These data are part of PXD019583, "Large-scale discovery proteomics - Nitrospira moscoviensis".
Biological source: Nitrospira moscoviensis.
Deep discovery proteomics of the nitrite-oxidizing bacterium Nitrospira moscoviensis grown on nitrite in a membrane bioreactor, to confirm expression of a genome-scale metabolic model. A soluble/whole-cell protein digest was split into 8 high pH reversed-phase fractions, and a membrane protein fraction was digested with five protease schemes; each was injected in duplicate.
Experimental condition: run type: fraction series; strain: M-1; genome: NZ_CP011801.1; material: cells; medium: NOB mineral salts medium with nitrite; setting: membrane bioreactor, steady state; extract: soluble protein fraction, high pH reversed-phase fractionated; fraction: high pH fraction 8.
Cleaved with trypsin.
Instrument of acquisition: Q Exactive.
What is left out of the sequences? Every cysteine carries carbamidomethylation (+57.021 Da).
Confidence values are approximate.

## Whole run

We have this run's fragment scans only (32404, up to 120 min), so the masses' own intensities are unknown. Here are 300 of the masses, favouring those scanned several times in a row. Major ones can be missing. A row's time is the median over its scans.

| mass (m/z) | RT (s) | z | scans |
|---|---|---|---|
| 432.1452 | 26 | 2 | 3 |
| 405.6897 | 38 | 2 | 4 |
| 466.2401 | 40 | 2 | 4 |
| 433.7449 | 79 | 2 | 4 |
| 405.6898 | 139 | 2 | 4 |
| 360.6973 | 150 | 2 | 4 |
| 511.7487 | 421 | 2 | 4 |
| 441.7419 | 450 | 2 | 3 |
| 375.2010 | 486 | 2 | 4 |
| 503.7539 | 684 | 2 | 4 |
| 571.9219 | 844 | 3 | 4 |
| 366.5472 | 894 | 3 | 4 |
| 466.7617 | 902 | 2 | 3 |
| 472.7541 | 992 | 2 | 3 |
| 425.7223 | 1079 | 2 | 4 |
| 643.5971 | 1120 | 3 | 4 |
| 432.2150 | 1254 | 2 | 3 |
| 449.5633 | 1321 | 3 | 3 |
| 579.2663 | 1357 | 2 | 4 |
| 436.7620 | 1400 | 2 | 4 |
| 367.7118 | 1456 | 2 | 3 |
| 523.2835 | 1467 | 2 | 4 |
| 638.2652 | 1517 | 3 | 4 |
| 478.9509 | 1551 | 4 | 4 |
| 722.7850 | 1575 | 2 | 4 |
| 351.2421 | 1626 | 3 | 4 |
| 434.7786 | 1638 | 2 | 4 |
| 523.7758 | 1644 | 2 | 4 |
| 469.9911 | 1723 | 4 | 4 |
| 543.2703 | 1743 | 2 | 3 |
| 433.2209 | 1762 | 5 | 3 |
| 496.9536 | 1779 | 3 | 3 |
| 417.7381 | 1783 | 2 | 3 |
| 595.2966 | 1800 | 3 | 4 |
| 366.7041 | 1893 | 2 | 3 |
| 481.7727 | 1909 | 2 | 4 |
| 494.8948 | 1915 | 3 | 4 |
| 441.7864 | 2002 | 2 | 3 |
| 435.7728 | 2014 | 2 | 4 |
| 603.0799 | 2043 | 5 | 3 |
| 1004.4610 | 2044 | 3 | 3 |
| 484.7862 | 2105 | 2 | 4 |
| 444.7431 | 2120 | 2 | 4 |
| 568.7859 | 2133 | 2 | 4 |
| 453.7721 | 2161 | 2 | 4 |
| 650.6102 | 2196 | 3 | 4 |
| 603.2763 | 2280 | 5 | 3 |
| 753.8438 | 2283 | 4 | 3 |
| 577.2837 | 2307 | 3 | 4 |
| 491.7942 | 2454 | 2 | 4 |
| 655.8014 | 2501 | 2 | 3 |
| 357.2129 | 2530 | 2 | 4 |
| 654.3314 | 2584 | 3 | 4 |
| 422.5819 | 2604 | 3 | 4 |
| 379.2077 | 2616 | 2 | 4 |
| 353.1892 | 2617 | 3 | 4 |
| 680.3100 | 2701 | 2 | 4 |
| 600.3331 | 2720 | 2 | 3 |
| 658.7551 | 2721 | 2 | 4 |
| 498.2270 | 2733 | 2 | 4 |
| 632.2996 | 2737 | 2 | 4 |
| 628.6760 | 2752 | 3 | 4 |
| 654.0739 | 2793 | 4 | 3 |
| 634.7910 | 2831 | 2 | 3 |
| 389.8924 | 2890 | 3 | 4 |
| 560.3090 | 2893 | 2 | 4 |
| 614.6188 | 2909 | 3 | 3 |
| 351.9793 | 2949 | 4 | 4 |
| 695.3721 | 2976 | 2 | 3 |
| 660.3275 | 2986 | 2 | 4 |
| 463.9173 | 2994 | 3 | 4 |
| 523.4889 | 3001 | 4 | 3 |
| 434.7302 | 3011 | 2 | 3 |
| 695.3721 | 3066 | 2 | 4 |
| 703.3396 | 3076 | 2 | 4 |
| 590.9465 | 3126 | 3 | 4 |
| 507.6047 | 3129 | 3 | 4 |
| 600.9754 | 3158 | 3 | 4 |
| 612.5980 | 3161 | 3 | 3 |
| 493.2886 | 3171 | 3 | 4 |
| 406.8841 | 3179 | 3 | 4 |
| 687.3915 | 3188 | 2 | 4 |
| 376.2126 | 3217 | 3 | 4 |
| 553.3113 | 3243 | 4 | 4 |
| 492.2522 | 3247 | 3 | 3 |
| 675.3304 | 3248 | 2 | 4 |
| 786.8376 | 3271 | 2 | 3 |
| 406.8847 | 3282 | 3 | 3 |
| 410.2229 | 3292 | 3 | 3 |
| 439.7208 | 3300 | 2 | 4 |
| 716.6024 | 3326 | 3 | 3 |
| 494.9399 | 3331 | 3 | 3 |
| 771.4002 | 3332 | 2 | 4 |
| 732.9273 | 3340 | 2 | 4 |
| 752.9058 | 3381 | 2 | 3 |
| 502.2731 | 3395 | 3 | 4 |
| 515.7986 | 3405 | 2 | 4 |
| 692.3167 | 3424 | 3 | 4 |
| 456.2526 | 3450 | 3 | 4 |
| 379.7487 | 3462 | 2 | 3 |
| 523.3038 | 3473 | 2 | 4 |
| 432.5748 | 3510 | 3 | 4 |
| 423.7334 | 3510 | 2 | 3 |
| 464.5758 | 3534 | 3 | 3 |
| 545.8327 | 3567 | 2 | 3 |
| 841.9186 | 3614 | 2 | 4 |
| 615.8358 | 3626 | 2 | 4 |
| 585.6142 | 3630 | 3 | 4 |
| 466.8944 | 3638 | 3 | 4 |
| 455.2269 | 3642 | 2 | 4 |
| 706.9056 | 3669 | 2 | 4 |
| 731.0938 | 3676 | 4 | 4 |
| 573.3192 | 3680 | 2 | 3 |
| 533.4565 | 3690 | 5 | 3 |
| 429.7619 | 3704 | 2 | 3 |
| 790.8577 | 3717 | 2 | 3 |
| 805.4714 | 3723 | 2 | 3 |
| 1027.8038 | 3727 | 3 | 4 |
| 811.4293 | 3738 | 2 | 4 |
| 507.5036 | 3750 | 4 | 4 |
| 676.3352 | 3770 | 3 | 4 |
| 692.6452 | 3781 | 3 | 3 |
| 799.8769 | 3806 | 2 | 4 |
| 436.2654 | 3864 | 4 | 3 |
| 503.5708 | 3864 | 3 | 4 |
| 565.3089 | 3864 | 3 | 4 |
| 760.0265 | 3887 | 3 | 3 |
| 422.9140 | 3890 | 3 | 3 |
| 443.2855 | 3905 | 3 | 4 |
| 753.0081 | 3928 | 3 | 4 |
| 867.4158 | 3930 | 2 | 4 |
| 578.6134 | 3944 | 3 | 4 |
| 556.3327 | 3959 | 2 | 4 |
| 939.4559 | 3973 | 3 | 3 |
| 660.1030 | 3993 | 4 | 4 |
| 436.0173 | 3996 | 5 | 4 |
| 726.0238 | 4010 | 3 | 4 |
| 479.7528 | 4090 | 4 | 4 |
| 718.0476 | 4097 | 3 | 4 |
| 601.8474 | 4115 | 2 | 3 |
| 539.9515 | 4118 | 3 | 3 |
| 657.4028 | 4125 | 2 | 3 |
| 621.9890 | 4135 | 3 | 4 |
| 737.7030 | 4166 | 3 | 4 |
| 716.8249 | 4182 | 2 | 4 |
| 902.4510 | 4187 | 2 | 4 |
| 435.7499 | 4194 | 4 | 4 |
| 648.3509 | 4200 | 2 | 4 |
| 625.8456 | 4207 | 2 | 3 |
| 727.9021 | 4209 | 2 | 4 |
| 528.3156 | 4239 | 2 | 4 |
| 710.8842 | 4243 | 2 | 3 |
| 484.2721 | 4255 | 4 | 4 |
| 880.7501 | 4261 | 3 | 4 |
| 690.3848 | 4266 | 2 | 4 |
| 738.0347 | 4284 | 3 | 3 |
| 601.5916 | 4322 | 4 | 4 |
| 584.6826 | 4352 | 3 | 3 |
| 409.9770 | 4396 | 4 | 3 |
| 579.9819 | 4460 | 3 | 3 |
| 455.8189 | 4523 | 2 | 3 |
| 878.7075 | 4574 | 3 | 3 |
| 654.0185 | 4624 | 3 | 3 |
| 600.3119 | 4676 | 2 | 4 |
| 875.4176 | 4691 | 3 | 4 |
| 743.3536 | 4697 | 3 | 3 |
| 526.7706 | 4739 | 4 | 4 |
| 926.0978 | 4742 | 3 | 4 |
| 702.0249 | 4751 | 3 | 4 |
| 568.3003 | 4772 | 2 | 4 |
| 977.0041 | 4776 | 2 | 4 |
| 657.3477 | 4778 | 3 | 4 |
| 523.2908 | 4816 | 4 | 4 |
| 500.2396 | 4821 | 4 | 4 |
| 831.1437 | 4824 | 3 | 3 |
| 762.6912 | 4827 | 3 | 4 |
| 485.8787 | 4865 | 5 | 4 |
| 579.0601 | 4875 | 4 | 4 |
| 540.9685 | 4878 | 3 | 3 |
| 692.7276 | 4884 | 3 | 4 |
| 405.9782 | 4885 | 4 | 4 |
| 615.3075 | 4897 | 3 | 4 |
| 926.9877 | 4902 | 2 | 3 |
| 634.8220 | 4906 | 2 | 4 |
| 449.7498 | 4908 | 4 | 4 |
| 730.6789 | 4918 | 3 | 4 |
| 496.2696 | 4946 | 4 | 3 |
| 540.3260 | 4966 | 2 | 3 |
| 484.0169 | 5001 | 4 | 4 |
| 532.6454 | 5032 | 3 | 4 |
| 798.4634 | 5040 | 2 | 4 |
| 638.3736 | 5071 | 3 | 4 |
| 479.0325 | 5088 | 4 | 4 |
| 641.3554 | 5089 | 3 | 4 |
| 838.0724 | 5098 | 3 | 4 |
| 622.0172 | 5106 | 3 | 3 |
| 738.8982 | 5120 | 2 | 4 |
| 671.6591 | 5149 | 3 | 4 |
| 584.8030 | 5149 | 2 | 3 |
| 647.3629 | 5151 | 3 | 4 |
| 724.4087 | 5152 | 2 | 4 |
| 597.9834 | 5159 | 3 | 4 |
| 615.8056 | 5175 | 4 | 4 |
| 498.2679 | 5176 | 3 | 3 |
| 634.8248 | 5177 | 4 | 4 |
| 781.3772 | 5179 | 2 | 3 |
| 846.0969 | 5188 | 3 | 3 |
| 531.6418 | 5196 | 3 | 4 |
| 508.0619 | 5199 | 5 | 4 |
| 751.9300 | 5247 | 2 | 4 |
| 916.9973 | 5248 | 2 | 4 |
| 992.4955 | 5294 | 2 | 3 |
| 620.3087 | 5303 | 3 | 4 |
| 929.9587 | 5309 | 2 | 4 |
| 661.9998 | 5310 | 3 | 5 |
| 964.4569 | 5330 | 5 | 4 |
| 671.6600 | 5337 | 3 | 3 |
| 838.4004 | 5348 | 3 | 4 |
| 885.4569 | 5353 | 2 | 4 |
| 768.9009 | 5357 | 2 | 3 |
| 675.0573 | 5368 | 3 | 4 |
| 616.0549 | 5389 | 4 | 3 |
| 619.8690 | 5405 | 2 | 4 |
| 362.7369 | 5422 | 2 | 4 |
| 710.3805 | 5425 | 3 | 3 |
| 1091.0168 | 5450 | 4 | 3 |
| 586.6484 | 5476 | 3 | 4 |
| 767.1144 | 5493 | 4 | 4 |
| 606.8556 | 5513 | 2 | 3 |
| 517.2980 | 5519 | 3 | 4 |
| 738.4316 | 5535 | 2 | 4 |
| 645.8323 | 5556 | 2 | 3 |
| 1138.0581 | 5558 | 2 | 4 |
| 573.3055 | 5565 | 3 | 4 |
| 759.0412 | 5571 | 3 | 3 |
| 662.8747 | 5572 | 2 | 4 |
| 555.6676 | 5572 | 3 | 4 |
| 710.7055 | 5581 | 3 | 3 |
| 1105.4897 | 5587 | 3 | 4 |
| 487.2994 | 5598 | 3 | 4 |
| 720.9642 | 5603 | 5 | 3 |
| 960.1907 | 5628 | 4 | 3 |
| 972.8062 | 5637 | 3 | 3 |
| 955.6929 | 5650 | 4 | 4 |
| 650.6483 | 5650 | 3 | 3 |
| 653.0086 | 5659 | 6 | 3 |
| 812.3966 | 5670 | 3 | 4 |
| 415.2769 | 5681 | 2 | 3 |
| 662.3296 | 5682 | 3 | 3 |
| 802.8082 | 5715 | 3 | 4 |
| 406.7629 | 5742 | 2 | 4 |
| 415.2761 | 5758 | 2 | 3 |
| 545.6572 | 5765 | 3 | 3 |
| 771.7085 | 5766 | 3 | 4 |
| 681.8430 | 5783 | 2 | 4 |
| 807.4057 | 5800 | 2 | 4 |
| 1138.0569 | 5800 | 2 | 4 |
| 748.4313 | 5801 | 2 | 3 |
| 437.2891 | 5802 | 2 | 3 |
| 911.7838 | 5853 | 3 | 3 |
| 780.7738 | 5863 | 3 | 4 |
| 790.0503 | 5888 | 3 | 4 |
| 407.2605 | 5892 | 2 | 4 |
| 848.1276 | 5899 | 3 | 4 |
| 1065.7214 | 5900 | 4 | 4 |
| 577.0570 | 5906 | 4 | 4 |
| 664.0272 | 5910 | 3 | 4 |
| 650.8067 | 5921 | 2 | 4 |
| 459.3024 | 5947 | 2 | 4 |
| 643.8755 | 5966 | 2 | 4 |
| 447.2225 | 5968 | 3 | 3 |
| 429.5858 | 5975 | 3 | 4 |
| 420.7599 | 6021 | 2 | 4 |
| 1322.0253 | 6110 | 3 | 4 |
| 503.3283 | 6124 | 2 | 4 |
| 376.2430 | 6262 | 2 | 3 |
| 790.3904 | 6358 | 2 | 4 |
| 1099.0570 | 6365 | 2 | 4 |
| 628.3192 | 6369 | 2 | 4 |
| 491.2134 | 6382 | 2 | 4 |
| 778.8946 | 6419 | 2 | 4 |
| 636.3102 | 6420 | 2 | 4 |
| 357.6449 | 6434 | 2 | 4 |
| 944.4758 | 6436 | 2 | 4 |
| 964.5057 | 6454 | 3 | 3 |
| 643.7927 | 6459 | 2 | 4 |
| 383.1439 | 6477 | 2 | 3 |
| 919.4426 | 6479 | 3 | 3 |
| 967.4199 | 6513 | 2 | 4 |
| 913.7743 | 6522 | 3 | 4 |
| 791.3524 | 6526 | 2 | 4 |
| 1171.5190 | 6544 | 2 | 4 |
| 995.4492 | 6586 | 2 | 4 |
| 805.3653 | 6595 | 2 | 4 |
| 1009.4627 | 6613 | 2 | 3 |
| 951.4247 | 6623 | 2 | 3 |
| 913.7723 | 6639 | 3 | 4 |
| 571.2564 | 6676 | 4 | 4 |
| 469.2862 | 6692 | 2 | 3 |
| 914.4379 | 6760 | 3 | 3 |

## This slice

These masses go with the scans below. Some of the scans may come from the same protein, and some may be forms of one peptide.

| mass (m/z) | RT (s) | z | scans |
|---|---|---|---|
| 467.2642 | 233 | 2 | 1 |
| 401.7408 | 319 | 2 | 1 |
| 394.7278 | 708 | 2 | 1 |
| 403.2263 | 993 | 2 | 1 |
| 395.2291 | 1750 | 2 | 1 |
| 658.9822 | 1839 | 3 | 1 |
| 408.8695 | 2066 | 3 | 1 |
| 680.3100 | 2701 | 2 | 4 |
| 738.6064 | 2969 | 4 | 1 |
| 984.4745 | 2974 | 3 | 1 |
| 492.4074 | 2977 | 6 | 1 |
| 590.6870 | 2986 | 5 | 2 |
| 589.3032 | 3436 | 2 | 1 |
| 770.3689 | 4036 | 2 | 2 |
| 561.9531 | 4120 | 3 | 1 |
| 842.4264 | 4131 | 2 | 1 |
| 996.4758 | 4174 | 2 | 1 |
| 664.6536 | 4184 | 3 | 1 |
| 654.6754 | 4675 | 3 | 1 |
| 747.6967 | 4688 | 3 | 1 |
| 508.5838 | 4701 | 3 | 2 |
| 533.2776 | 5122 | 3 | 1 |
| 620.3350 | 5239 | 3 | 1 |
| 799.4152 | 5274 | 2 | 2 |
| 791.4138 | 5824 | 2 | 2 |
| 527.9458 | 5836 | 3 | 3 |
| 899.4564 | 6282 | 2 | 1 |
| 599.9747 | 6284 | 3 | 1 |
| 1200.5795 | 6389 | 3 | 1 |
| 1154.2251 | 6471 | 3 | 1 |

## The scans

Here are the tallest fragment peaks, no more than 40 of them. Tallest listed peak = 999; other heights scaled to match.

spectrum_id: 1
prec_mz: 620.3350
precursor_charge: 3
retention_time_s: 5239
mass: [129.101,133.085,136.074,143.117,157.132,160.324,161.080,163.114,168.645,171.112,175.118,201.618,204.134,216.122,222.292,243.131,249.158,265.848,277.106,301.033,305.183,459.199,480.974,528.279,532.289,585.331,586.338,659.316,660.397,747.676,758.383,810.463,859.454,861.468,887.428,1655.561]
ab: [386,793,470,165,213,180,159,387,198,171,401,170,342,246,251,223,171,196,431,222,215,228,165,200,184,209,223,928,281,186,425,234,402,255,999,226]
Shortlist:
1. REELMVEIAQLELTGK - 0.90
Protein: Pyruvate, phosphate dikinase (ppdK, A0A0K2GF53)
Fragment matches: 129.101 [y1-H2O], 204.134 [y2], 305.183 [y3], 528.279 [b4], 659.316 [b5], 660.397 [y6], 758.383 [b6], 887.428 [b7]

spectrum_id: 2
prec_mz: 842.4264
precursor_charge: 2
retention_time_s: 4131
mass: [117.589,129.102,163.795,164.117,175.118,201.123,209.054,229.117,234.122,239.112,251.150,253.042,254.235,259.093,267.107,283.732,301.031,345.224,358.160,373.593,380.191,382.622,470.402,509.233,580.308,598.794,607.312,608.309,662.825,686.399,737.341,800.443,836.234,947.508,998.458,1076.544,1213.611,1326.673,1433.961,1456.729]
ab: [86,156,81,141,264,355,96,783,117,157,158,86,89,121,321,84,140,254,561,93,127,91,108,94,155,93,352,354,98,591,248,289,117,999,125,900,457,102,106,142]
Shortlist:
1. VEELHEFNPMLGLR - 0.99
Protein: Pyruvate, phosphate dikinase (ppdK, A0A0K2GF53)
Fragment matches: 175.118 [y1], 201.123 [a2], 229.117 [b2], 239.112 [int(HE-CO)], 251.150 [int(LH)], 259.093 [int(EE)], 267.107 [int(HE)], 345.224 [y3], 358.160 [b3], 380.191 [int(ELH)], 509.233 [int(EELH)], 580.308 [a5], 598.794 [y10-NH3 2+], 607.312 [y10 2+], 608.309 [b5], 686.399 [y6], 737.341 [b6], 800.443 [y7], 947.508 [y8], 998.458 [b8], 1076.544 [y9], 1213.611 [y10], 1326.673 [y11]

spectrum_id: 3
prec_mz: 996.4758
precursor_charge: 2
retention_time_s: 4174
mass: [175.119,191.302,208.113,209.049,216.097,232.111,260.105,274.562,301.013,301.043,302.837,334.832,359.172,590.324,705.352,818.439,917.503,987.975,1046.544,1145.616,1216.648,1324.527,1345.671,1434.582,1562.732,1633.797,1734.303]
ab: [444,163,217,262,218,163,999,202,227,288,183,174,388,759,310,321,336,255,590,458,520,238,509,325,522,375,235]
Shortlist:
1. VCVAGCEAVEVIDSQTVR - 0.99
Protein: Pyruvate, phosphate dikinase (ppdK, A0A0K2GF53)
Fragment matches: 175.119 [y1], 216.097 [int(SQ)], 232.111 [a2], 260.105 [b2], 359.172 [b3], 590.324 [y5], 705.352 [y6], 818.439 [y7], 917.503 [y8], 987.975 [p-NH3 2+], 1046.544 [y9], 1145.616 [y10], 1216.648 [y11], 1562.732 [y14], 1633.797 [y15]

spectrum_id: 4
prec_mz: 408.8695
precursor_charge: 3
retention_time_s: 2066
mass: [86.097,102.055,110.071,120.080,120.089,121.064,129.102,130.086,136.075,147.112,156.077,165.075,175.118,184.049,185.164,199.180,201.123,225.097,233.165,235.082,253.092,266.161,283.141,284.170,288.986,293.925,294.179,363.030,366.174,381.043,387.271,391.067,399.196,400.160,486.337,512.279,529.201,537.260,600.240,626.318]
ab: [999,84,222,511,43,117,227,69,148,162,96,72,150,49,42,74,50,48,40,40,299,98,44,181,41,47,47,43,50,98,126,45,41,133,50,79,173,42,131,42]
Shortlist:
1. DHFEAILDHK - 0.99
Protein: Pyruvate, phosphate dikinase (ppdK, A0A0K2GF53)
Fragment matches: 86.097 [imm. L/I], 102.055 [imm. E], 110.071 [imm. H], 120.080 [imm. F], 129.102 [y1-H2O], 130.086 [y1-NH3], 147.112 [y1], 225.097 [a2], 235.082 [b2-H2O], 253.092 [b2], 266.161 [y2-H2O], 284.170 [y2], 366.174 [int(LDH)], 399.196 [y3], 400.160 [b3], 512.279 [y4], 529.201 [b4], 600.240 [b5]

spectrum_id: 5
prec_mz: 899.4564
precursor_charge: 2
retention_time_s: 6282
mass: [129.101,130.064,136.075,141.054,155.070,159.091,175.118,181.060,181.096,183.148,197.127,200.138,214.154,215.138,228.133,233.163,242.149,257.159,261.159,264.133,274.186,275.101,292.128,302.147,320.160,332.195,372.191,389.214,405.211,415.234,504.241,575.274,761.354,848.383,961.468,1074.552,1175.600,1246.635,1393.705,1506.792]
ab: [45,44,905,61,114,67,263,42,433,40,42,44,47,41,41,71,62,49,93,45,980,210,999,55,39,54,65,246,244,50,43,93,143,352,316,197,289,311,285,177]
Shortlist:
1. YQLFATLLSWADDVR - 0.99
Protein: Pyruvate, phosphate dikinase (ppdK, A0A0K2GF53)
Fragment matches: 136.075 [imm. Y], 159.091 [imm. W], 175.118 [y1], 197.127 [int(TL-H2O)], 214.154 [int(QL-CO)], 215.138 [int(TL)], 233.163 [int(LF-CO)], 242.149 [int(QL)], 257.159 [y2-NH3], 261.159 [int(LF)], 264.133 [a2], 274.186 [y2], 275.101 [b2-NH3], 292.128 [b2], 302.147 [int(FAT-H2O)], 320.160 [int(FAT)], 332.195 [int(LFA)], 389.214 [y3], 405.211 [b3], 504.241 [y4], 575.274 [y5], 761.354 [y6], 848.383 [y7], 961.468 [y8], 1074.552 [y9], 1175.600 [y10], 1246.635 [y11], 1393.705 [y12], 1506.792 [y13]

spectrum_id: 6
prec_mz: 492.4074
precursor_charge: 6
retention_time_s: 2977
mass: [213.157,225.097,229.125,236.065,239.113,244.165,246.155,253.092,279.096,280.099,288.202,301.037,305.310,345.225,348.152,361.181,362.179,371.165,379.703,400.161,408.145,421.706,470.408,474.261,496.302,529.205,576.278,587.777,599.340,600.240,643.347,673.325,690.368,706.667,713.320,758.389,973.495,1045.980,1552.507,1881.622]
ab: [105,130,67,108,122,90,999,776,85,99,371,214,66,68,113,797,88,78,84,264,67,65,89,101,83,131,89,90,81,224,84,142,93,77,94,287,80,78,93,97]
Compared with scan 4, this peptide measures about 1724.81 Da heavier. Shared peaks include scan 4's b2, b3, b4 and b5.
Shortlist:
1. DHFEAILDHKKEEMGVTHETQLDAR - 0.90
Protein: Pyruvate, phosphate dikinase (ppdK, A0A0K2GF53)
Fragment matches: 225.097 [a2], 229.125 [y4-NH3 2+], 239.113 [int(TH)], 246.155 [y2], 253.092 [b2], 348.152 [int(FEA)], 361.181 [y3], 400.161 [b3], 474.261 [y4], 529.205 [b4], 600.240 [b5], 706.667 [b18 3+], 713.320 [b6]

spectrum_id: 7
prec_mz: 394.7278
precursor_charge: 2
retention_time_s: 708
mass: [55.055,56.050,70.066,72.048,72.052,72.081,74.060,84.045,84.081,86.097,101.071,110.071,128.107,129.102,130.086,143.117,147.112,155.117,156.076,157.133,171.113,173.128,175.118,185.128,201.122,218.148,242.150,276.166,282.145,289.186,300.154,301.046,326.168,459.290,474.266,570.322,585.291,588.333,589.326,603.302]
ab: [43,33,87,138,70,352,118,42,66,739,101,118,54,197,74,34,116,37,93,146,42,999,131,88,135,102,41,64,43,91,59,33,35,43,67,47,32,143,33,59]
Shortlist:
1. TVEGLAAK - 0.99
Protein: Pyruvate, phosphate dikinase (ppdK, A0A0K2GF53)
Fragment matches: 72.081 [imm. V], 74.060 [a1], 84.045 [imm. E-H2O], 84.081 [imm. K-NH3], 86.097 [imm. L/I], 129.102 [y1-H2O], 130.086 [y1-NH3], 143.117 [int(GL-CO)], 147.112 [y1], 157.133 [int(LA-CO)], 171.113 [int(GL)], 173.128 [a2], 185.128 [int(LA)], 201.122 [b2], 218.148 [y2], 242.150 [int(GLA)], 282.145 [int(EGL-H2O)], 289.186 [y3], 300.154 [int(EGL)], 459.290 [y5], 570.322 [y6-H2O], 588.333 [y6]

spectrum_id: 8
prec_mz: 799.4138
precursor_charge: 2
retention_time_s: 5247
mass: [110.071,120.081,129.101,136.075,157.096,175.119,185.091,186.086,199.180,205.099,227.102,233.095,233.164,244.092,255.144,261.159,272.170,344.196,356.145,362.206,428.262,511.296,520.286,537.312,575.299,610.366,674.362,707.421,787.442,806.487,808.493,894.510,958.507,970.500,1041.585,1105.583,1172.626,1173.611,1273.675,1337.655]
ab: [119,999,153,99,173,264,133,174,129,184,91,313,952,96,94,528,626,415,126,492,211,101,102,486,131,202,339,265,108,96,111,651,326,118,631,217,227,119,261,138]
Shortlist:
1. FITMFGNIVM(+15.99)GVPR - 0.99
Protein: Pyruvate, phosphate dikinase (ppdK, A0A0K2GF53)
Fragment matches: 120.081 [imm. F], 129.101 [int(GV-CO)], 157.096 [int(GV)], 175.119 [y1], 205.099 [int(TM-CO)], 233.095 [int(TM)], 233.164 [a2], 255.144 [y2-NH3], 261.159 [b2], 272.170 [y2], 344.196 [b3-H2O], 362.206 [b3], 428.262 [y4], 511.296 [y5-CH4SO], 575.299 [y5], 610.366 [y6-CH4SO], 674.362 [y6], 787.442 [y7], 894.510 [y9-CH4SO], 958.507 [y9], 1041.585 [y10-CH4SO], 1105.583 [y10], 1172.626 [y11-CH4SO], 1273.675 [y12-CH4SO], 1337.655 [y12]

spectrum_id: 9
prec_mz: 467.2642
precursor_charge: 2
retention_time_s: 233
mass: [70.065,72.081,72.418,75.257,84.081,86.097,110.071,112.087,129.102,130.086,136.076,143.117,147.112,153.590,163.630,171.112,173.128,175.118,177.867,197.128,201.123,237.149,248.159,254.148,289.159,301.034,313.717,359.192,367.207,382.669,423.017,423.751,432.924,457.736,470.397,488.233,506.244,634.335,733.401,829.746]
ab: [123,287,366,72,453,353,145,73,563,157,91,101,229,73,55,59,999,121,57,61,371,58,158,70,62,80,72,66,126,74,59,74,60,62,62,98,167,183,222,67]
Shortlist:
1. SLVKEETK - 0.99
Protein: Pyruvate, phosphate dikinase (ppdK, A0A0K2GF53)
Fragment matches: 72.081 [imm. V], 84.081 [imm. K-NH3], 86.097 [imm. L/I], 129.102 [y1-H2O], 130.086 [y1-NH3], 147.112 [y1], 173.128 [a2], 201.123 [b2], 248.159 [y2], 359.192 [y3-H2O], 367.207 [y6 2+], 423.751 [y7 2+], 488.233 [y4-H2O], 506.244 [y4], 634.335 [y5], 733.401 [y6]

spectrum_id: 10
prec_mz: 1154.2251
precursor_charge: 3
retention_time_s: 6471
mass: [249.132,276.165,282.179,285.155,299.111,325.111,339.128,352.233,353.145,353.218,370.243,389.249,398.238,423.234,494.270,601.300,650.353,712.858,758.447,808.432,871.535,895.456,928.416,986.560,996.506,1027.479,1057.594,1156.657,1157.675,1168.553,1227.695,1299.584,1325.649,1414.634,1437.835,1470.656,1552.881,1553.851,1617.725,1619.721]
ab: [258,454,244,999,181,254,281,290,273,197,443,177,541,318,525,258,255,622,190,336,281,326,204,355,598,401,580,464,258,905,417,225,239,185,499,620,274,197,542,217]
Shortlist:
1. LNGIPDSWGTAVNVVAM(+15.99)VFGNMGDTSGTGVAFTR at M+3 - 0.90
Protein: Pyruvate, phosphate dikinase (ppdK, A0A0K2GF53)
Fragment matches: 276.165 [y2], 285.155 [b3], 370.243 [a4], 398.238 [b4], 423.234 [y3], 494.270 [y4], 650.353 [y6], 808.432 [y8], 895.456 [y9], 996.506 [y10], 1168.553 [y12], 1299.584 [y13], 1325.649 [b13], 1470.656 [y15], 1617.725 [y16]

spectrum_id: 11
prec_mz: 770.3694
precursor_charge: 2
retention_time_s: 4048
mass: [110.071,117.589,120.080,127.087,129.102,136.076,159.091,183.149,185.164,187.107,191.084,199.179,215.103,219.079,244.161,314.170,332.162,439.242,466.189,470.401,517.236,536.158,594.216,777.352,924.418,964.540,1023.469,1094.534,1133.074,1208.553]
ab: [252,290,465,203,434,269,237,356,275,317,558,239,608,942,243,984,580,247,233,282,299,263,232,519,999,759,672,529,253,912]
Shortlist:
1. M(+15.99)AINAVFSSWNGAR - 0.90
Protein: Pyruvate, phosphate dikinase (ppdK, A0A0K2GF53)
Fragment matches: 120.080 [imm. F], 159.091 [imm. W], 191.084 [a2], 219.079 [b2], 332.162 [b3], 517.236 [b5], 777.352 [y7], 924.418 [y8], 1094.534 [y10], 1208.553 [y11]

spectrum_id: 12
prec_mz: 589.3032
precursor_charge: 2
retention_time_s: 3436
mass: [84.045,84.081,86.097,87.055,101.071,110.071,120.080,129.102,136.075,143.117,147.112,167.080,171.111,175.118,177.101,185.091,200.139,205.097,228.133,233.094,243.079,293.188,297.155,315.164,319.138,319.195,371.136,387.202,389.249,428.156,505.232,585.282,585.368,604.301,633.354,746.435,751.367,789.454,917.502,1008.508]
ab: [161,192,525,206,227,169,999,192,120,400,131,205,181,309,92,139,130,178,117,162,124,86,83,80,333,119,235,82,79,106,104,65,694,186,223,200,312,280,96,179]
Shortlist:
1. EMQGFPVTIR - 0.99
Protein: Pyruvate, phosphate dikinase (ppdK, A0A0K2GF53)
Fragment matches: 84.045 [imm. E-H2O], 86.097 [imm. L/I], 101.071 [imm. Q], 120.080 [imm. F], 175.118 [y1], 233.094 [a2], 243.079 [b2-H2O], 293.188 [y5 2+], 371.136 [b3-H2O], 389.249 [y3], 428.156 [b4-H2O], 585.368 [y5], 789.454 [y7], 917.502 [y8]
Probable second peptide in the scan: FGNLISNITAK (2+, m/z 589.33): 147.112 [y1], 205.097 [b2], 319.138 [b3], 319.195 [y3], 633.354 [y6], 746.435 [y7]

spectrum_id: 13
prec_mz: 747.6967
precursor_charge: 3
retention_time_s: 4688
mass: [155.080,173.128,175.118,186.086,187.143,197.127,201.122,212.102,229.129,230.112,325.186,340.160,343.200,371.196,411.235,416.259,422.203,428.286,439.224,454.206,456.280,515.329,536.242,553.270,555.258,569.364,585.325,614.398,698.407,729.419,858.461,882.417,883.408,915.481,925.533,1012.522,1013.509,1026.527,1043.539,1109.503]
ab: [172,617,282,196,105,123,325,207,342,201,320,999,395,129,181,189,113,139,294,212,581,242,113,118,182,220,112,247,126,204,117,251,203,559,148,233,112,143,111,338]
Shortlist:
1. KFFGECLMNAQGEDVVAGIR - 0.90
Protein: Pyruvate, phosphate dikinase (ppdK, A0A0K2GF53)
Fragment matches: 175.118 [y1], 416.259 [y4], 515.329 [y5], 614.398 [y6], 729.419 [y7], 858.461 [y8], 882.417 [b7], 915.481 [y9], 1026.527 [y10-NH3], 1043.539 [y10]

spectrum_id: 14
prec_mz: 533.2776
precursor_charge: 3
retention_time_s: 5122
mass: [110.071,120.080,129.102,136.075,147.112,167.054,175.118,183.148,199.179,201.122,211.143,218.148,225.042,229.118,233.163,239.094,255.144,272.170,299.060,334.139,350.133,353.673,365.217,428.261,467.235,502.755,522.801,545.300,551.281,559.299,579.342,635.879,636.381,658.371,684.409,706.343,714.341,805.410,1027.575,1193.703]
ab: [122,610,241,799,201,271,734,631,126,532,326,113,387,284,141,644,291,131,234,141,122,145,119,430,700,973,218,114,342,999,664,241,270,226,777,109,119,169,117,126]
The same neutral mass as scan 8, at another charge, but 2 min earlier. A modification may sit on another residue here, which would move the fragments between the two sites. Recurring here: scan 8's y1, y2 and y4.
Shortlist:
1. FITM(+15.99)FGNIVMGVPR - 0.90
Protein: Pyruvate, phosphate dikinase (ppdK, A0A0K2GF53)
Fragment matches: 120.080 [imm. F], 175.118 [y1], 233.163 [a2], 255.144 [y2-NH3], 272.170 [y2], 428.261 [y4], 545.300 [y10 2+], 559.299 [y5], 658.371 [y6]
Probable second peptide in the scan: RPWEHVQALVGAAYGEFAK (4+, m/z 533.03): 147.112 [y1], 218.148 [y2], 365.217 [y3], 551.281 [y5], 706.343 [b5], 714.341 [y6], 805.410 [b6]

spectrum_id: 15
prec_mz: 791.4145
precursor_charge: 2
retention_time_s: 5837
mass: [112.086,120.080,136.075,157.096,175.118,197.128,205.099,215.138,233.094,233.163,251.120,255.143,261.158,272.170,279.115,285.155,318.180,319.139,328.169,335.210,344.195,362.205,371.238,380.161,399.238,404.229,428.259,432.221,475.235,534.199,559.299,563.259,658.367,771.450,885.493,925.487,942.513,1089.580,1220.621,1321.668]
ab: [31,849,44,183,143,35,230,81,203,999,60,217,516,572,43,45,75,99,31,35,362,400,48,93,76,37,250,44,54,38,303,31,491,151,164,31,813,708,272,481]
Against scan 14, this peptide measures about 16.00 Da lighter. The peaks in common include that scan's y1, y2, y4, y5 and y6.
Shortlist:
1. FITMFGNIVMGVPR - 0.99
Protein: Pyruvate, phosphate dikinase (ppdK, A0A0K2GF53)
Fragment matches: 112.086 [imm. R-NH3], 120.080 [imm. F], 157.096 [int(GV)], 175.118 [y1], 197.128 [int(VP)], 205.099 [int(TM-CO)], 215.138 [int(IT)], 233.094 [int(TM)], 233.163 [a2], 251.120 [int(MF-CO)], 255.143 [y2-NH3], 261.158 [b2], 272.170 [y2], 279.115 [int(MF)], 285.155 [int(GNI)], 319.139 [int(FGN)], 344.195 [b3-H2O], 362.205 [b3], 371.238 [y3], 380.161 [int(TMF)], 428.259 [y4], 432.221 [int(FGNI)], 475.235 [b4-H2O], 559.299 [y5], 658.367 [y6], 771.450 [y7], 885.493 [y8], 925.487 [y9-NH3], 942.513 [y9], 1089.580 [y10], 1220.621 [y11], 1321.668 [y12]

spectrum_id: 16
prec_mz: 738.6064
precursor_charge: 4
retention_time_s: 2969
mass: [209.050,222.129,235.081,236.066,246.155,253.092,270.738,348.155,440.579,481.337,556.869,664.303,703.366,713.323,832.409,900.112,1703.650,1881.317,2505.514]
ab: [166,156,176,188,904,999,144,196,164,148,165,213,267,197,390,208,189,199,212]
Shortlist:
1. DHFEAILDHKKEEMGVTHETQLDAR at M+2 - 0.60
2. another sequence or form - 0.40
Protein: Pyruvate, phosphate dikinase (ppdK, A0A0K2GF53), if the peptide is right
Fragment matches: 235.081 [b2-H2O], 246.155 [y2], 253.092 [b2], 348.155 [b6-H2O 2+], 703.366 [y6], 713.323 [b6], 832.409 [y7]

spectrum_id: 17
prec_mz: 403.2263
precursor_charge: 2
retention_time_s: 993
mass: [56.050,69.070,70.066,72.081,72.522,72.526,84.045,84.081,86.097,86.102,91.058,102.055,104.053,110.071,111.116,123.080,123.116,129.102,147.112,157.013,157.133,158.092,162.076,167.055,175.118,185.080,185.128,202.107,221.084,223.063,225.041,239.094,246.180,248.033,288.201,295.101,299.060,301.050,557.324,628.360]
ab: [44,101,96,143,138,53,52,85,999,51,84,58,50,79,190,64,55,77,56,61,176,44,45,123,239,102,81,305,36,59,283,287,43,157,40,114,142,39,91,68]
Shortlist:
1. IAVEM(+15.99)VK - 0.90
Protein: Pyruvate, phosphate dikinase (ppdK, A0A0K2GF53)
Fragment matches: 72.081 [imm. V], 84.045 [imm. E-H2O], 84.081 [imm. K-NH3], 86.097 [imm. L/I], 102.055 [imm. E], 104.053 [imm. M], 129.102 [y1-H2O], 147.112 [y1], 157.133 [a2], 185.128 [b2], 246.180 [y2]

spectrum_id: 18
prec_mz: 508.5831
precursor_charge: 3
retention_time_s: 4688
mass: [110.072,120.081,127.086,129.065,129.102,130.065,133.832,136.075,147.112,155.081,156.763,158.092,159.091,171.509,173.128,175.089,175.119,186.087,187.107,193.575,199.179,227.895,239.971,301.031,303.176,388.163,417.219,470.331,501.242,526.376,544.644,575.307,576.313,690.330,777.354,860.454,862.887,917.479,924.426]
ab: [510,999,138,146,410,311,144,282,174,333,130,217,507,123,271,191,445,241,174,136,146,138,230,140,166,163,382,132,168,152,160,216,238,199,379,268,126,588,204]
Against scan 11, the neutral mass is about 16.00 Da lighter. Shared peaks include that scan's y7 and y8. Shifted by that mass: that scan's b5 to 501.242.
Shortlist:
1. MAINAVFSSWNGAR - 0.99
Protein: Pyruvate, phosphate dikinase (ppdK, A0A0K2GF53)
Fragment matches: 120.081 [imm. F], 158.092 [y1-NH3], 159.091 [imm. W], 175.089 [a2], 175.119 [y1], 303.176 [y3], 417.219 [y4], 501.242 [b5], 690.330 [y6], 777.354 [y7], 924.426 [y8]

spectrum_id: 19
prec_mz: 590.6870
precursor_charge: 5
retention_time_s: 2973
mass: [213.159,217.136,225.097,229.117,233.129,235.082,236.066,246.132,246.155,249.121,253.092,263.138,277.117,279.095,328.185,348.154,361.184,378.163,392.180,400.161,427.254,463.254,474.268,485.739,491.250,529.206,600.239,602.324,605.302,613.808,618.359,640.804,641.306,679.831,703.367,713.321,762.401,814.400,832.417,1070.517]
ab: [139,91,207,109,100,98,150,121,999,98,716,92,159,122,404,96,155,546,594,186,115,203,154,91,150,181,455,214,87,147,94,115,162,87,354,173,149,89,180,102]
The same neutral mass as scan 6, at another charge and at about the same time. The peaks in common include that scan's b2, b3, b4, b5, b6, y2, y3 and y4.
Shortlist:
1. DHFEAILDHKKEEMGVTHETQLDAR - 0.99
Protein: Pyruvate, phosphate dikinase (ppdK, A0A0K2GF53)
Fragment matches: 225.097 [a2], 229.117 [int(LD)], 235.082 [b2-H2O], 246.155 [y2], 249.121 [int(FE-CO)], 253.092 [b2], 277.117 [int(FE)], 348.154 [int(FEA)], 361.184 [y3], 400.161 [b3], 427.254 [int(EAIL)], 474.268 [y4], 529.206 [b4], 600.239 [b5], 602.324 [y5], 605.302 [y11-NH3 2+], 613.808 [y11 2+], 703.367 [y6], 713.321 [b6], 814.400 [y7-H2O], 832.417 [y7], 1070.517 [y9]

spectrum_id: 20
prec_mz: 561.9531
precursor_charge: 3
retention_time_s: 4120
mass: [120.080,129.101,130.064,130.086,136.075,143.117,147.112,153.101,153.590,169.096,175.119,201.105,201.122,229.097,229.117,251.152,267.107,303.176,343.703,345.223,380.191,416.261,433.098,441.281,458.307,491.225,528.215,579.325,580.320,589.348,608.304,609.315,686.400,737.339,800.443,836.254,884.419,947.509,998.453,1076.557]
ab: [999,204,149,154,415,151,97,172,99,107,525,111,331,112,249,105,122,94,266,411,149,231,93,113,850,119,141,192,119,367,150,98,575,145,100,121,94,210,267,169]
Same neutral mass as scan 2, at another charge and at about the same time. Recurring here: scan 2's b6, b8, y1, y3, y6, y7, y8 and y9.
Shortlist:
1. VEELHEFNPMLGLR - 0.99
Protein: Pyruvate, phosphate dikinase (ppdK, A0A0K2GF53)
Fragment matches: 120.080 [imm. F], 175.119 [y1], 201.122 [a2], 229.117 [b2], 251.152 [int(LH)], 267.107 [int(HE)], 343.703 [y6 2+], 345.223 [y3], 380.191 [int(ELH)], 441.281 [y4-NH3], 458.307 [y4], 528.215 [int(HEFN)], 589.348 [y5], 608.304 [b5], 686.400 [y6], 737.339 [b6], 800.443 [y7], 884.419 [b7], 947.509 [y8], 998.453 [b8], 1076.557 [y9]

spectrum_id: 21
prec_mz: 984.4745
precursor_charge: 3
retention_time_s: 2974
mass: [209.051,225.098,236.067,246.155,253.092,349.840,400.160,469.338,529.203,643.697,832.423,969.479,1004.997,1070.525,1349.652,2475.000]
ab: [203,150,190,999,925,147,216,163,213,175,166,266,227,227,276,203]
Shortlist:
1. DHFEAILDHKKEEMGVTHETQLDAR at M+2 - 0.90
Protein: Pyruvate, phosphate dikinase (ppdK, A0A0K2GF53)
Fragment matches: 225.098 [a2], 246.155 [y2], 253.092 [b2], 400.160 [b3], 529.203 [b4], 832.423 [y7], 969.479 [y8], 1004.997 [y17 2+], 1070.525 [y9]

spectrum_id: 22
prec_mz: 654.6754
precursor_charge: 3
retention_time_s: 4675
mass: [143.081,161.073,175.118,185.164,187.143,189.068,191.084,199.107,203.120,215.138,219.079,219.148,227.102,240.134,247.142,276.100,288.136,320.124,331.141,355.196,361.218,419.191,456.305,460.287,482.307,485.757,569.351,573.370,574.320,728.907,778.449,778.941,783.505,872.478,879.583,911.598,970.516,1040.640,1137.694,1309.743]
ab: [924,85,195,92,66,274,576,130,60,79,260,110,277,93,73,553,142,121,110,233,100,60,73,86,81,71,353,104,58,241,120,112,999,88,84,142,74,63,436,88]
Shortlist:
1. SMGMVFGDPEKPLLVSVR - 0.99
Protein: Pyruvate, phosphate dikinase (ppdK, A0A0K2GF53)
Fragment matches: 161.073 [int(MG-CO)], 175.118 [y1], 189.068 [int(MG)], 191.084 [a2], 199.107 [int(PE-CO)], 219.079 [b2], 219.148 [int(VF-CO)], 227.102 [int(PE)], 247.142 [int(VF)], 276.100 [b3], 288.136 [int(GMV)], 320.124 [int(FGD)], 355.196 [int(PEK)], 361.218 [y3], 419.191 [int(VFGD)], 456.305 [y8 2+], 460.287 [y4], 569.351 [y10 2+], 573.370 [y5], 728.907 [y13 2+], 778.449 [y14 2+], 783.505 [y7], 872.478 [y16 2+], 911.598 [y8], 1040.640 [y9], 1137.694 [y10], 1309.743 [y12]

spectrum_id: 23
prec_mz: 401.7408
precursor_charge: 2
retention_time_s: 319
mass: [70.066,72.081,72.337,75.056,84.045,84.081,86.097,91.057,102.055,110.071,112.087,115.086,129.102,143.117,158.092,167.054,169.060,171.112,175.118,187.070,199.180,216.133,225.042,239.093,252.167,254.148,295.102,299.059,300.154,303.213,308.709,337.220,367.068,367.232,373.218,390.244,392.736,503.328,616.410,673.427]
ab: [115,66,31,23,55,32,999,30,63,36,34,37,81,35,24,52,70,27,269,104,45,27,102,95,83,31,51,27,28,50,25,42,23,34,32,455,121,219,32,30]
Shortlist:
1. EGLISKR - 0.99
Protein: Pyruvate, phosphate dikinase (ppdK, A0A0K2GF53)
Fragment matches: 84.045 [imm. E-H2O], 84.081 [imm. K-NH3], 86.097 [imm. L/I], 102.055 [a1], 112.087 [imm. R-NH3], 143.117 [int(GL-CO)], 158.092 [y1-NH3], 169.060 [b2-H2O], 171.112 [int(GL)], 175.118 [y1], 187.070 [b2], 216.133 [int(SK)], 252.167 [y4 2+], 300.154 [b3], 303.213 [y2], 308.709 [y5 2+], 337.220 [y6 2+], 373.218 [y3-NH3], 390.244 [y3], 392.736 [p-H2O 2+], 503.328 [y4], 616.410 [y5], 673.427 [y6]

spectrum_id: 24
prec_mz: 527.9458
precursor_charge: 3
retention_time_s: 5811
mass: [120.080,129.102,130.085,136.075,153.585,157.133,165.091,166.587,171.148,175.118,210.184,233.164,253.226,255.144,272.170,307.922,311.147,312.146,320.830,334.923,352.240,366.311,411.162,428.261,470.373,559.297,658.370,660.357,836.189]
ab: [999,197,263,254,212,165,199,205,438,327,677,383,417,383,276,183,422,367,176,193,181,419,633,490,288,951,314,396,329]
The same neutral mass as scan 15, at another charge and at about the same time. Recurring here: scan 15's y1, y2, y4, y5 and y6.
Shortlist:
1. FITMFGNIVMGVPR - 0.90
Protein: Pyruvate, phosphate dikinase (ppdK, A0A0K2GF53)
Fragment matches: 120.080 [imm. F], 175.118 [y1], 233.164 [a2], 255.144 [y2-NH3], 272.170 [y2], 428.261 [y4], 559.297 [y5], 658.370 [y6]

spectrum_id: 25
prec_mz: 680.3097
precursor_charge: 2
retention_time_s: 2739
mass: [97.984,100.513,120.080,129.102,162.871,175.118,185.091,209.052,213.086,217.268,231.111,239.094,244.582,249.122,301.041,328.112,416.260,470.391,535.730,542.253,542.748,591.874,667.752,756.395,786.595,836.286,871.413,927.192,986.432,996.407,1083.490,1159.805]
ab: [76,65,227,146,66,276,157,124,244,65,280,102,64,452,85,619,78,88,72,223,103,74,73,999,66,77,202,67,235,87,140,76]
Shortlist:
1. EFPDDPNEQLR - 0.99
Protein: Pyruvate, phosphate dikinase (ppdK, A0A0K2GF53)
Fragment matches: 120.080 [imm. F], 175.118 [y1], 185.091 [int(PD-CO)], 213.086 [int(PD)], 249.122 [a2], 328.112 [int(PDD)], 416.260 [y3], 542.253 [y9 2+], 756.395 [y6], 871.413 [y7], 986.432 [y8], 1083.490 [y9]

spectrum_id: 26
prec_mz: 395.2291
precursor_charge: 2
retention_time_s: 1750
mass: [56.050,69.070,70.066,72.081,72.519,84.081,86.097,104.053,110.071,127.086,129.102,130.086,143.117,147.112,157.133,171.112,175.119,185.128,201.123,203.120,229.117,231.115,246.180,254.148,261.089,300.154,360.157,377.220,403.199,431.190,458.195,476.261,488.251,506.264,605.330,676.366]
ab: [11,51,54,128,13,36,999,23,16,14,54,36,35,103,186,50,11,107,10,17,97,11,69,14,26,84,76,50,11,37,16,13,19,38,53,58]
Relative to scan 17, the neutral mass is about 15.99 Da lighter. The peaks in common include that scan's b2, y1 and y2.
Shortlist:
1. IAVEMVK - 0.99
Protein: Pyruvate, phosphate dikinase (ppdK, A0A0K2GF53)
Fragment matches: 72.081 [imm. V], 84.081 [imm. K-NH3], 86.097 [imm. L/I], 104.053 [imm. M], 129.102 [y1-H2O], 130.086 [y1-NH3], 143.117 [int(AV-CO)], 147.112 [y1], 157.133 [a2], 171.112 [int(AV)], 185.128 [b2], 201.123 [int(VE-CO)], 203.120 [int(MV-CO)], 229.117 [int(VE)], 231.115 [int(MV)], 246.180 [y2], 261.089 [int(EM)], 300.154 [int(AVE)], 360.157 [int(VEM)], 377.220 [y3], 488.251 [y4-H2O], 506.264 [y4], 605.330 [y5], 676.366 [y6]

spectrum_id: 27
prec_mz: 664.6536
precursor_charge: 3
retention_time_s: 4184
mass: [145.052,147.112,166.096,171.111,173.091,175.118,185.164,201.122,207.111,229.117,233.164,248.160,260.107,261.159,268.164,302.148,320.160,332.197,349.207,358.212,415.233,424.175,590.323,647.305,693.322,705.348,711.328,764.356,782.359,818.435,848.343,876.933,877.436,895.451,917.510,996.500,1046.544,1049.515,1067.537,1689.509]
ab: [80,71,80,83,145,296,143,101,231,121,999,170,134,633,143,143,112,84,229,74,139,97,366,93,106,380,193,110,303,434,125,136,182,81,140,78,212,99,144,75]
The same neutral mass as scan 3, in a different charge state and at about the same time. Shared peaks include that scan's b2, y1, y5, y6, y7, y8 and y9.
Shortlist:
1. VCVAGCEAVEVIDSQTVR - 0.90
Protein: Pyruvate, phosphate dikinase (ppdK, A0A0K2GF53)
Fragment matches: 175.118 [y1], 260.107 [b2], 358.212 [y3-NH3], 590.323 [y5], 705.348 [y6], 818.435 [y7], 917.510 [y8], 1046.544 [y9]

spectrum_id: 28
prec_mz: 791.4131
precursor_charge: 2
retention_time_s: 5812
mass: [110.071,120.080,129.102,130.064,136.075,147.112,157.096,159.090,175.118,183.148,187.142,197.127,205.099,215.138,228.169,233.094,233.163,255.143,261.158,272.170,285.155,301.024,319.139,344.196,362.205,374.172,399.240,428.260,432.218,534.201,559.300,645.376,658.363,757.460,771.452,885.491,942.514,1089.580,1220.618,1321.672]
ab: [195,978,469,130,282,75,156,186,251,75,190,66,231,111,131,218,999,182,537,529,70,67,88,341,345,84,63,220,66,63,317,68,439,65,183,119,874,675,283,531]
The same precursor as scan 15 and at about the same time. The peaks in common include that scan's y5, y6, y7, y8, y9, y10, y11 and y12.
Shortlist:
1. FITMFGNIVMGVPR - 0.99
Protein: Pyruvate, phosphate dikinase (ppdK, A0A0K2GF53)
Fragment matches: 120.080 [imm. F], 129.102 [int(GV-CO)], 157.096 [int(GV)], 175.118 [y1], 187.142 [int(IT-CO)], 197.127 [int(VP)], 205.099 [int(TM-CO)], 215.138 [int(IT)], 233.094 [int(TM)], 233.163 [a2], 255.143 [y2-NH3], 261.158 [b2], 272.170 [y2], 285.155 [int(GNI)], 319.139 [int(FGN)], 344.196 [b3-H2O], 362.205 [b3], 428.260 [y4], 432.218 [int(FGNI)], 559.300 [y5], 658.363 [y6], 771.452 [y7], 885.491 [y8], 942.514 [y9], 1089.580 [y10], 1220.618 [y11], 1321.672 [y12]

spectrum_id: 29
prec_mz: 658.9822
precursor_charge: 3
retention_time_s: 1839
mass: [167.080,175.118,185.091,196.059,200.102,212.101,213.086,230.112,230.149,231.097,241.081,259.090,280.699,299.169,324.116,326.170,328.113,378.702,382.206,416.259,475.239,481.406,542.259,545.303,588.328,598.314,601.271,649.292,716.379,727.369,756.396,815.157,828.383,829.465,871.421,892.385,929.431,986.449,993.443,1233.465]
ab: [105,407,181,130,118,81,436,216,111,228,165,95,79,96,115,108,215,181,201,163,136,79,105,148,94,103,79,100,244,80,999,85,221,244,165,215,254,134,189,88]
Against scan 25, the neutral mass is about 615.32 Da heavier. Shared peaks include scan 25's y1, y3, y6, y7, y8 and y9 2+.
Shortlist:
1. EETKKEFPDDPNEQLR - 0.99
Protein: Pyruvate, phosphate dikinase (ppdK, A0A0K2GF53)
Fragment matches: 175.118 [y1], 185.091 [int(PD-CO)], 212.101 [int(PN)], 213.086 [int(PD)], 230.149 [int(TK)], 231.097 [a2], 241.081 [b2-H2O], 259.090 [b2], 328.113 [int(PDD)], 378.702 [y6 2+], 416.259 [y3], 542.259 [y9 2+], 545.303 [y4], 598.314 [b5-H2O], 601.271 [b10-H2O 2+], 756.396 [y6], 871.421 [y7], 986.449 [y8]

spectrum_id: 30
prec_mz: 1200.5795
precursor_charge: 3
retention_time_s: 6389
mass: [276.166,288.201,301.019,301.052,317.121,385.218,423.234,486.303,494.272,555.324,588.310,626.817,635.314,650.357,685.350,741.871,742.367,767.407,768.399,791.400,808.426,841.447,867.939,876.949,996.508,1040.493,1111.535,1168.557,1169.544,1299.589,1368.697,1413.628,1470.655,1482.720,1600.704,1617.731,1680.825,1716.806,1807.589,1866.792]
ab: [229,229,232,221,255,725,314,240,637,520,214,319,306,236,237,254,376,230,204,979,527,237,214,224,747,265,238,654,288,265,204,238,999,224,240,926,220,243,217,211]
Shortlist:
1. RLN(+0.98)GIPDSWGTAVNVVAMVFGNMGDTSGTGVAFTR at M+1 - 0.90
Protein: Pyruvate, phosphate dikinase (ppdK, A0A0K2GF53)
Fragment matches: 276.166 [y2], 385.218 [b3], 423.234 [y3], 494.272 [y4], 555.324 [b5], 635.314 [b12 2+], 650.357 [y6], 741.871 [b14 2+], 742.367 [b14 2+ isotope], 767.407 [b7], 791.400 [b15 2+], 808.426 [y8], 867.939 [b17-NH3 2+], 996.508 [y10], 1111.535 [y11], 1168.557 [y12], 1299.589 [y13], 1368.697 [b13], 1413.628 [y14], 1470.655 [y15], 1482.720 [b14], 1600.704 [y16-NH3], 1617.731 [y16], 1716.806 [y17]

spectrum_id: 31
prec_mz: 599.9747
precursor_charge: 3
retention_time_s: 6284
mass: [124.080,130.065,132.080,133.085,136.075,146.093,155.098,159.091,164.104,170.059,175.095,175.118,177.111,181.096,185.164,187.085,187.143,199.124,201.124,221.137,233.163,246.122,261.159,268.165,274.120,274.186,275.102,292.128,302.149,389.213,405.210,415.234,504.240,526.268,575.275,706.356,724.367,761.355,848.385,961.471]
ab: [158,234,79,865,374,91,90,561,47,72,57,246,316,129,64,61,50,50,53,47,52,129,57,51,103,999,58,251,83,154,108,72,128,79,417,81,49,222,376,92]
Same neutral mass as scan 5, at another charge and at about the same time. Shared peaks include scan 5's y1, y2, y3, y4, y5, y6, y7 and y8.
Shortlist:
1. YQLFATLLSWADDVR - 0.99
Protein: Pyruvate, phosphate dikinase (ppdK, A0A0K2GF53)
Fragment matches: 136.075 [imm. Y], 159.091 [imm. W], 175.118 [y1], 201.124 [int(LS)], 233.163 [int(LF-CO)], 261.159 [int(LF)], 274.120 [b2-H2O], 274.186 [y2], 275.102 [b2-NH3], 292.128 [b2], 389.213 [y3], 405.210 [b3], 504.240 [y4], 575.275 [y5], 706.356 [b6-H2O], 724.367 [b6], 761.355 [y6], 848.385 [y7], 961.471 [y8]

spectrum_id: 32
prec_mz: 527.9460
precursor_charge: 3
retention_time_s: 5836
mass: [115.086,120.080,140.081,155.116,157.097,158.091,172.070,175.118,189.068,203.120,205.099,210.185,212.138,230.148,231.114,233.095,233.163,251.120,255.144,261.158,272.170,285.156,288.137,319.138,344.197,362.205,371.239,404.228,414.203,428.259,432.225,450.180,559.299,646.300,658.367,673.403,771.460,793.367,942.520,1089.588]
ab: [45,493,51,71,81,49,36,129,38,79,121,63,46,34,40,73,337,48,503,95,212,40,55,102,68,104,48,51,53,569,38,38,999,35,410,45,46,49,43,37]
The same precursor as scan 24 and at about the same time. Shared peaks include scan 24's y1, y2, y4, y5 and y6.
Shortlist:
1. FITMFGNIVMGVPR - 0.99
Protein: Pyruvate, phosphate dikinase (ppdK, A0A0K2GF53)
Fragment matches: 120.080 [imm. F], 157.097 [int(GV)], 158.091 [y1-NH3], 172.070 [int(GN)], 175.118 [y1], 189.068 [int(MG)], 203.120 [int(VM-CO)], 205.099 [int(TM-CO)], 231.114 [int(VM)], 233.095 [int(TM)], 233.163 [a2], 255.144 [y2-NH3], 261.158 [b2], 272.170 [y2], 285.156 [int(GNI)], 288.137 [int(VMG)], 319.138 [int(FGN)], 344.197 [b3-H2O], 362.205 [b3], 371.239 [y3], 428.259 [y4], 432.225 [int(FGNI)], 450.180 [int(MFGN)], 559.299 [y5], 658.367 [y6], 793.367 [b7-H2O], 942.520 [y9], 1089.588 [y10]

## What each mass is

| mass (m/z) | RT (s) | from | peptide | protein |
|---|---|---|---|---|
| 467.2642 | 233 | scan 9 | SLVKEETK | ppdK |
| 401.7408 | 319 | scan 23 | EGLISKR | ppdK |
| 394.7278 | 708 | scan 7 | TVEGLAAK | ppdK |
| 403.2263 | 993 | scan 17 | IAVEM(+15.99)VK | ppdK |
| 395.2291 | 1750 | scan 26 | IAVEMVK | ppdK |
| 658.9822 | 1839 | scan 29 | EETKKEFPDDPNEQLR | ppdK |
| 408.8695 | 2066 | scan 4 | DHFEAILDHK | ppdK |
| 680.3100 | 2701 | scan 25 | EFPDDPNEQLR | ppdK |
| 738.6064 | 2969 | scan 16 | DHFEAILDHKKEEMGVTHETQLDAR at M+2 (uncertain) | ppdK, if the peptide is right |
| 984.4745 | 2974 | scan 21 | DHFEAILDHKKEEMGVTHETQLDAR at M+2 | ppdK |
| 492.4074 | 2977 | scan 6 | DHFEAILDHKKEEMGVTHETQLDAR | ppdK |
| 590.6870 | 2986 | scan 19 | DHFEAILDHKKEEMGVTHETQLDAR | ppdK |
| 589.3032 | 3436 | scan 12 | EMQGFPVTIR | ppdK |
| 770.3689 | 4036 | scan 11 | M(+15.99)AINAVFSSWNGAR | ppdK |
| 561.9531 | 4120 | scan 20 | VEELHEFNPMLGLR | ppdK |
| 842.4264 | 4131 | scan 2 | VEELHEFNPMLGLR | ppdK |
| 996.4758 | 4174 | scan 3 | VCVAGCEAVEVIDSQTVR | ppdK |
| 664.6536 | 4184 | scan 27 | VCVAGCEAVEVIDSQTVR | ppdK |
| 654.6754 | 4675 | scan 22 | SMGMVFGDPEKPLLVSVR | ppdK |
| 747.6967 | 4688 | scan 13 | KFFGECLMNAQGEDVVAGIR | ppdK |
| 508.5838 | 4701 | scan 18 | MAINAVFSSWNGAR | ppdK |
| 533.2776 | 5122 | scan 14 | FITM(+15.99)FGNIVMGVPR | ppdK |
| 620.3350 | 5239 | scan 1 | REELMVEIAQLELTGK | ppdK |
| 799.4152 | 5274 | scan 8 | FITMFGNIVM(+15.99)GVPR | ppdK |
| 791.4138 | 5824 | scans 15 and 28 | FITMFGNIVMGVPR | ppdK |
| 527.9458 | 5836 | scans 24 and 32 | FITMFGNIVMGVPR | ppdK |
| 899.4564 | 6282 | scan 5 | YQLFATLLSWADDVR | ppdK |
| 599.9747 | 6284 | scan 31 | YQLFATLLSWADDVR | ppdK |
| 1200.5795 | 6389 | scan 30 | RLN(+0.98)GIPDSWGTAVNVVAMVFGNMGDTSGTGVAFTR at M+1 | ppdK |
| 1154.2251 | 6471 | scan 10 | LNGIPDSWGTAVNVVAM(+15.99)VFGNMGDTSGTGVAFTR at M+3 | ppdK |

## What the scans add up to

- Scans 1, 2, 3, 4, 5, 6, 7, 8, 9, 10, 11, 12, 13, 14, 15, 17, 18, 19, 20, 21, 22, 23, 24, 25, 26, 27, 28, 29, 30, 31 and 32: 19 peptides of Pyruvate, phosphate dikinase (ppdK, A0A0K2GF53). These scans cover residues 80-97, 120-127, 141-179, 190-223, 229-263, 271-290, 353-366, 470-487, 536-550, 626-635, 648-663 and 678-691 of its 935 residues. Scan 16 may belong here too.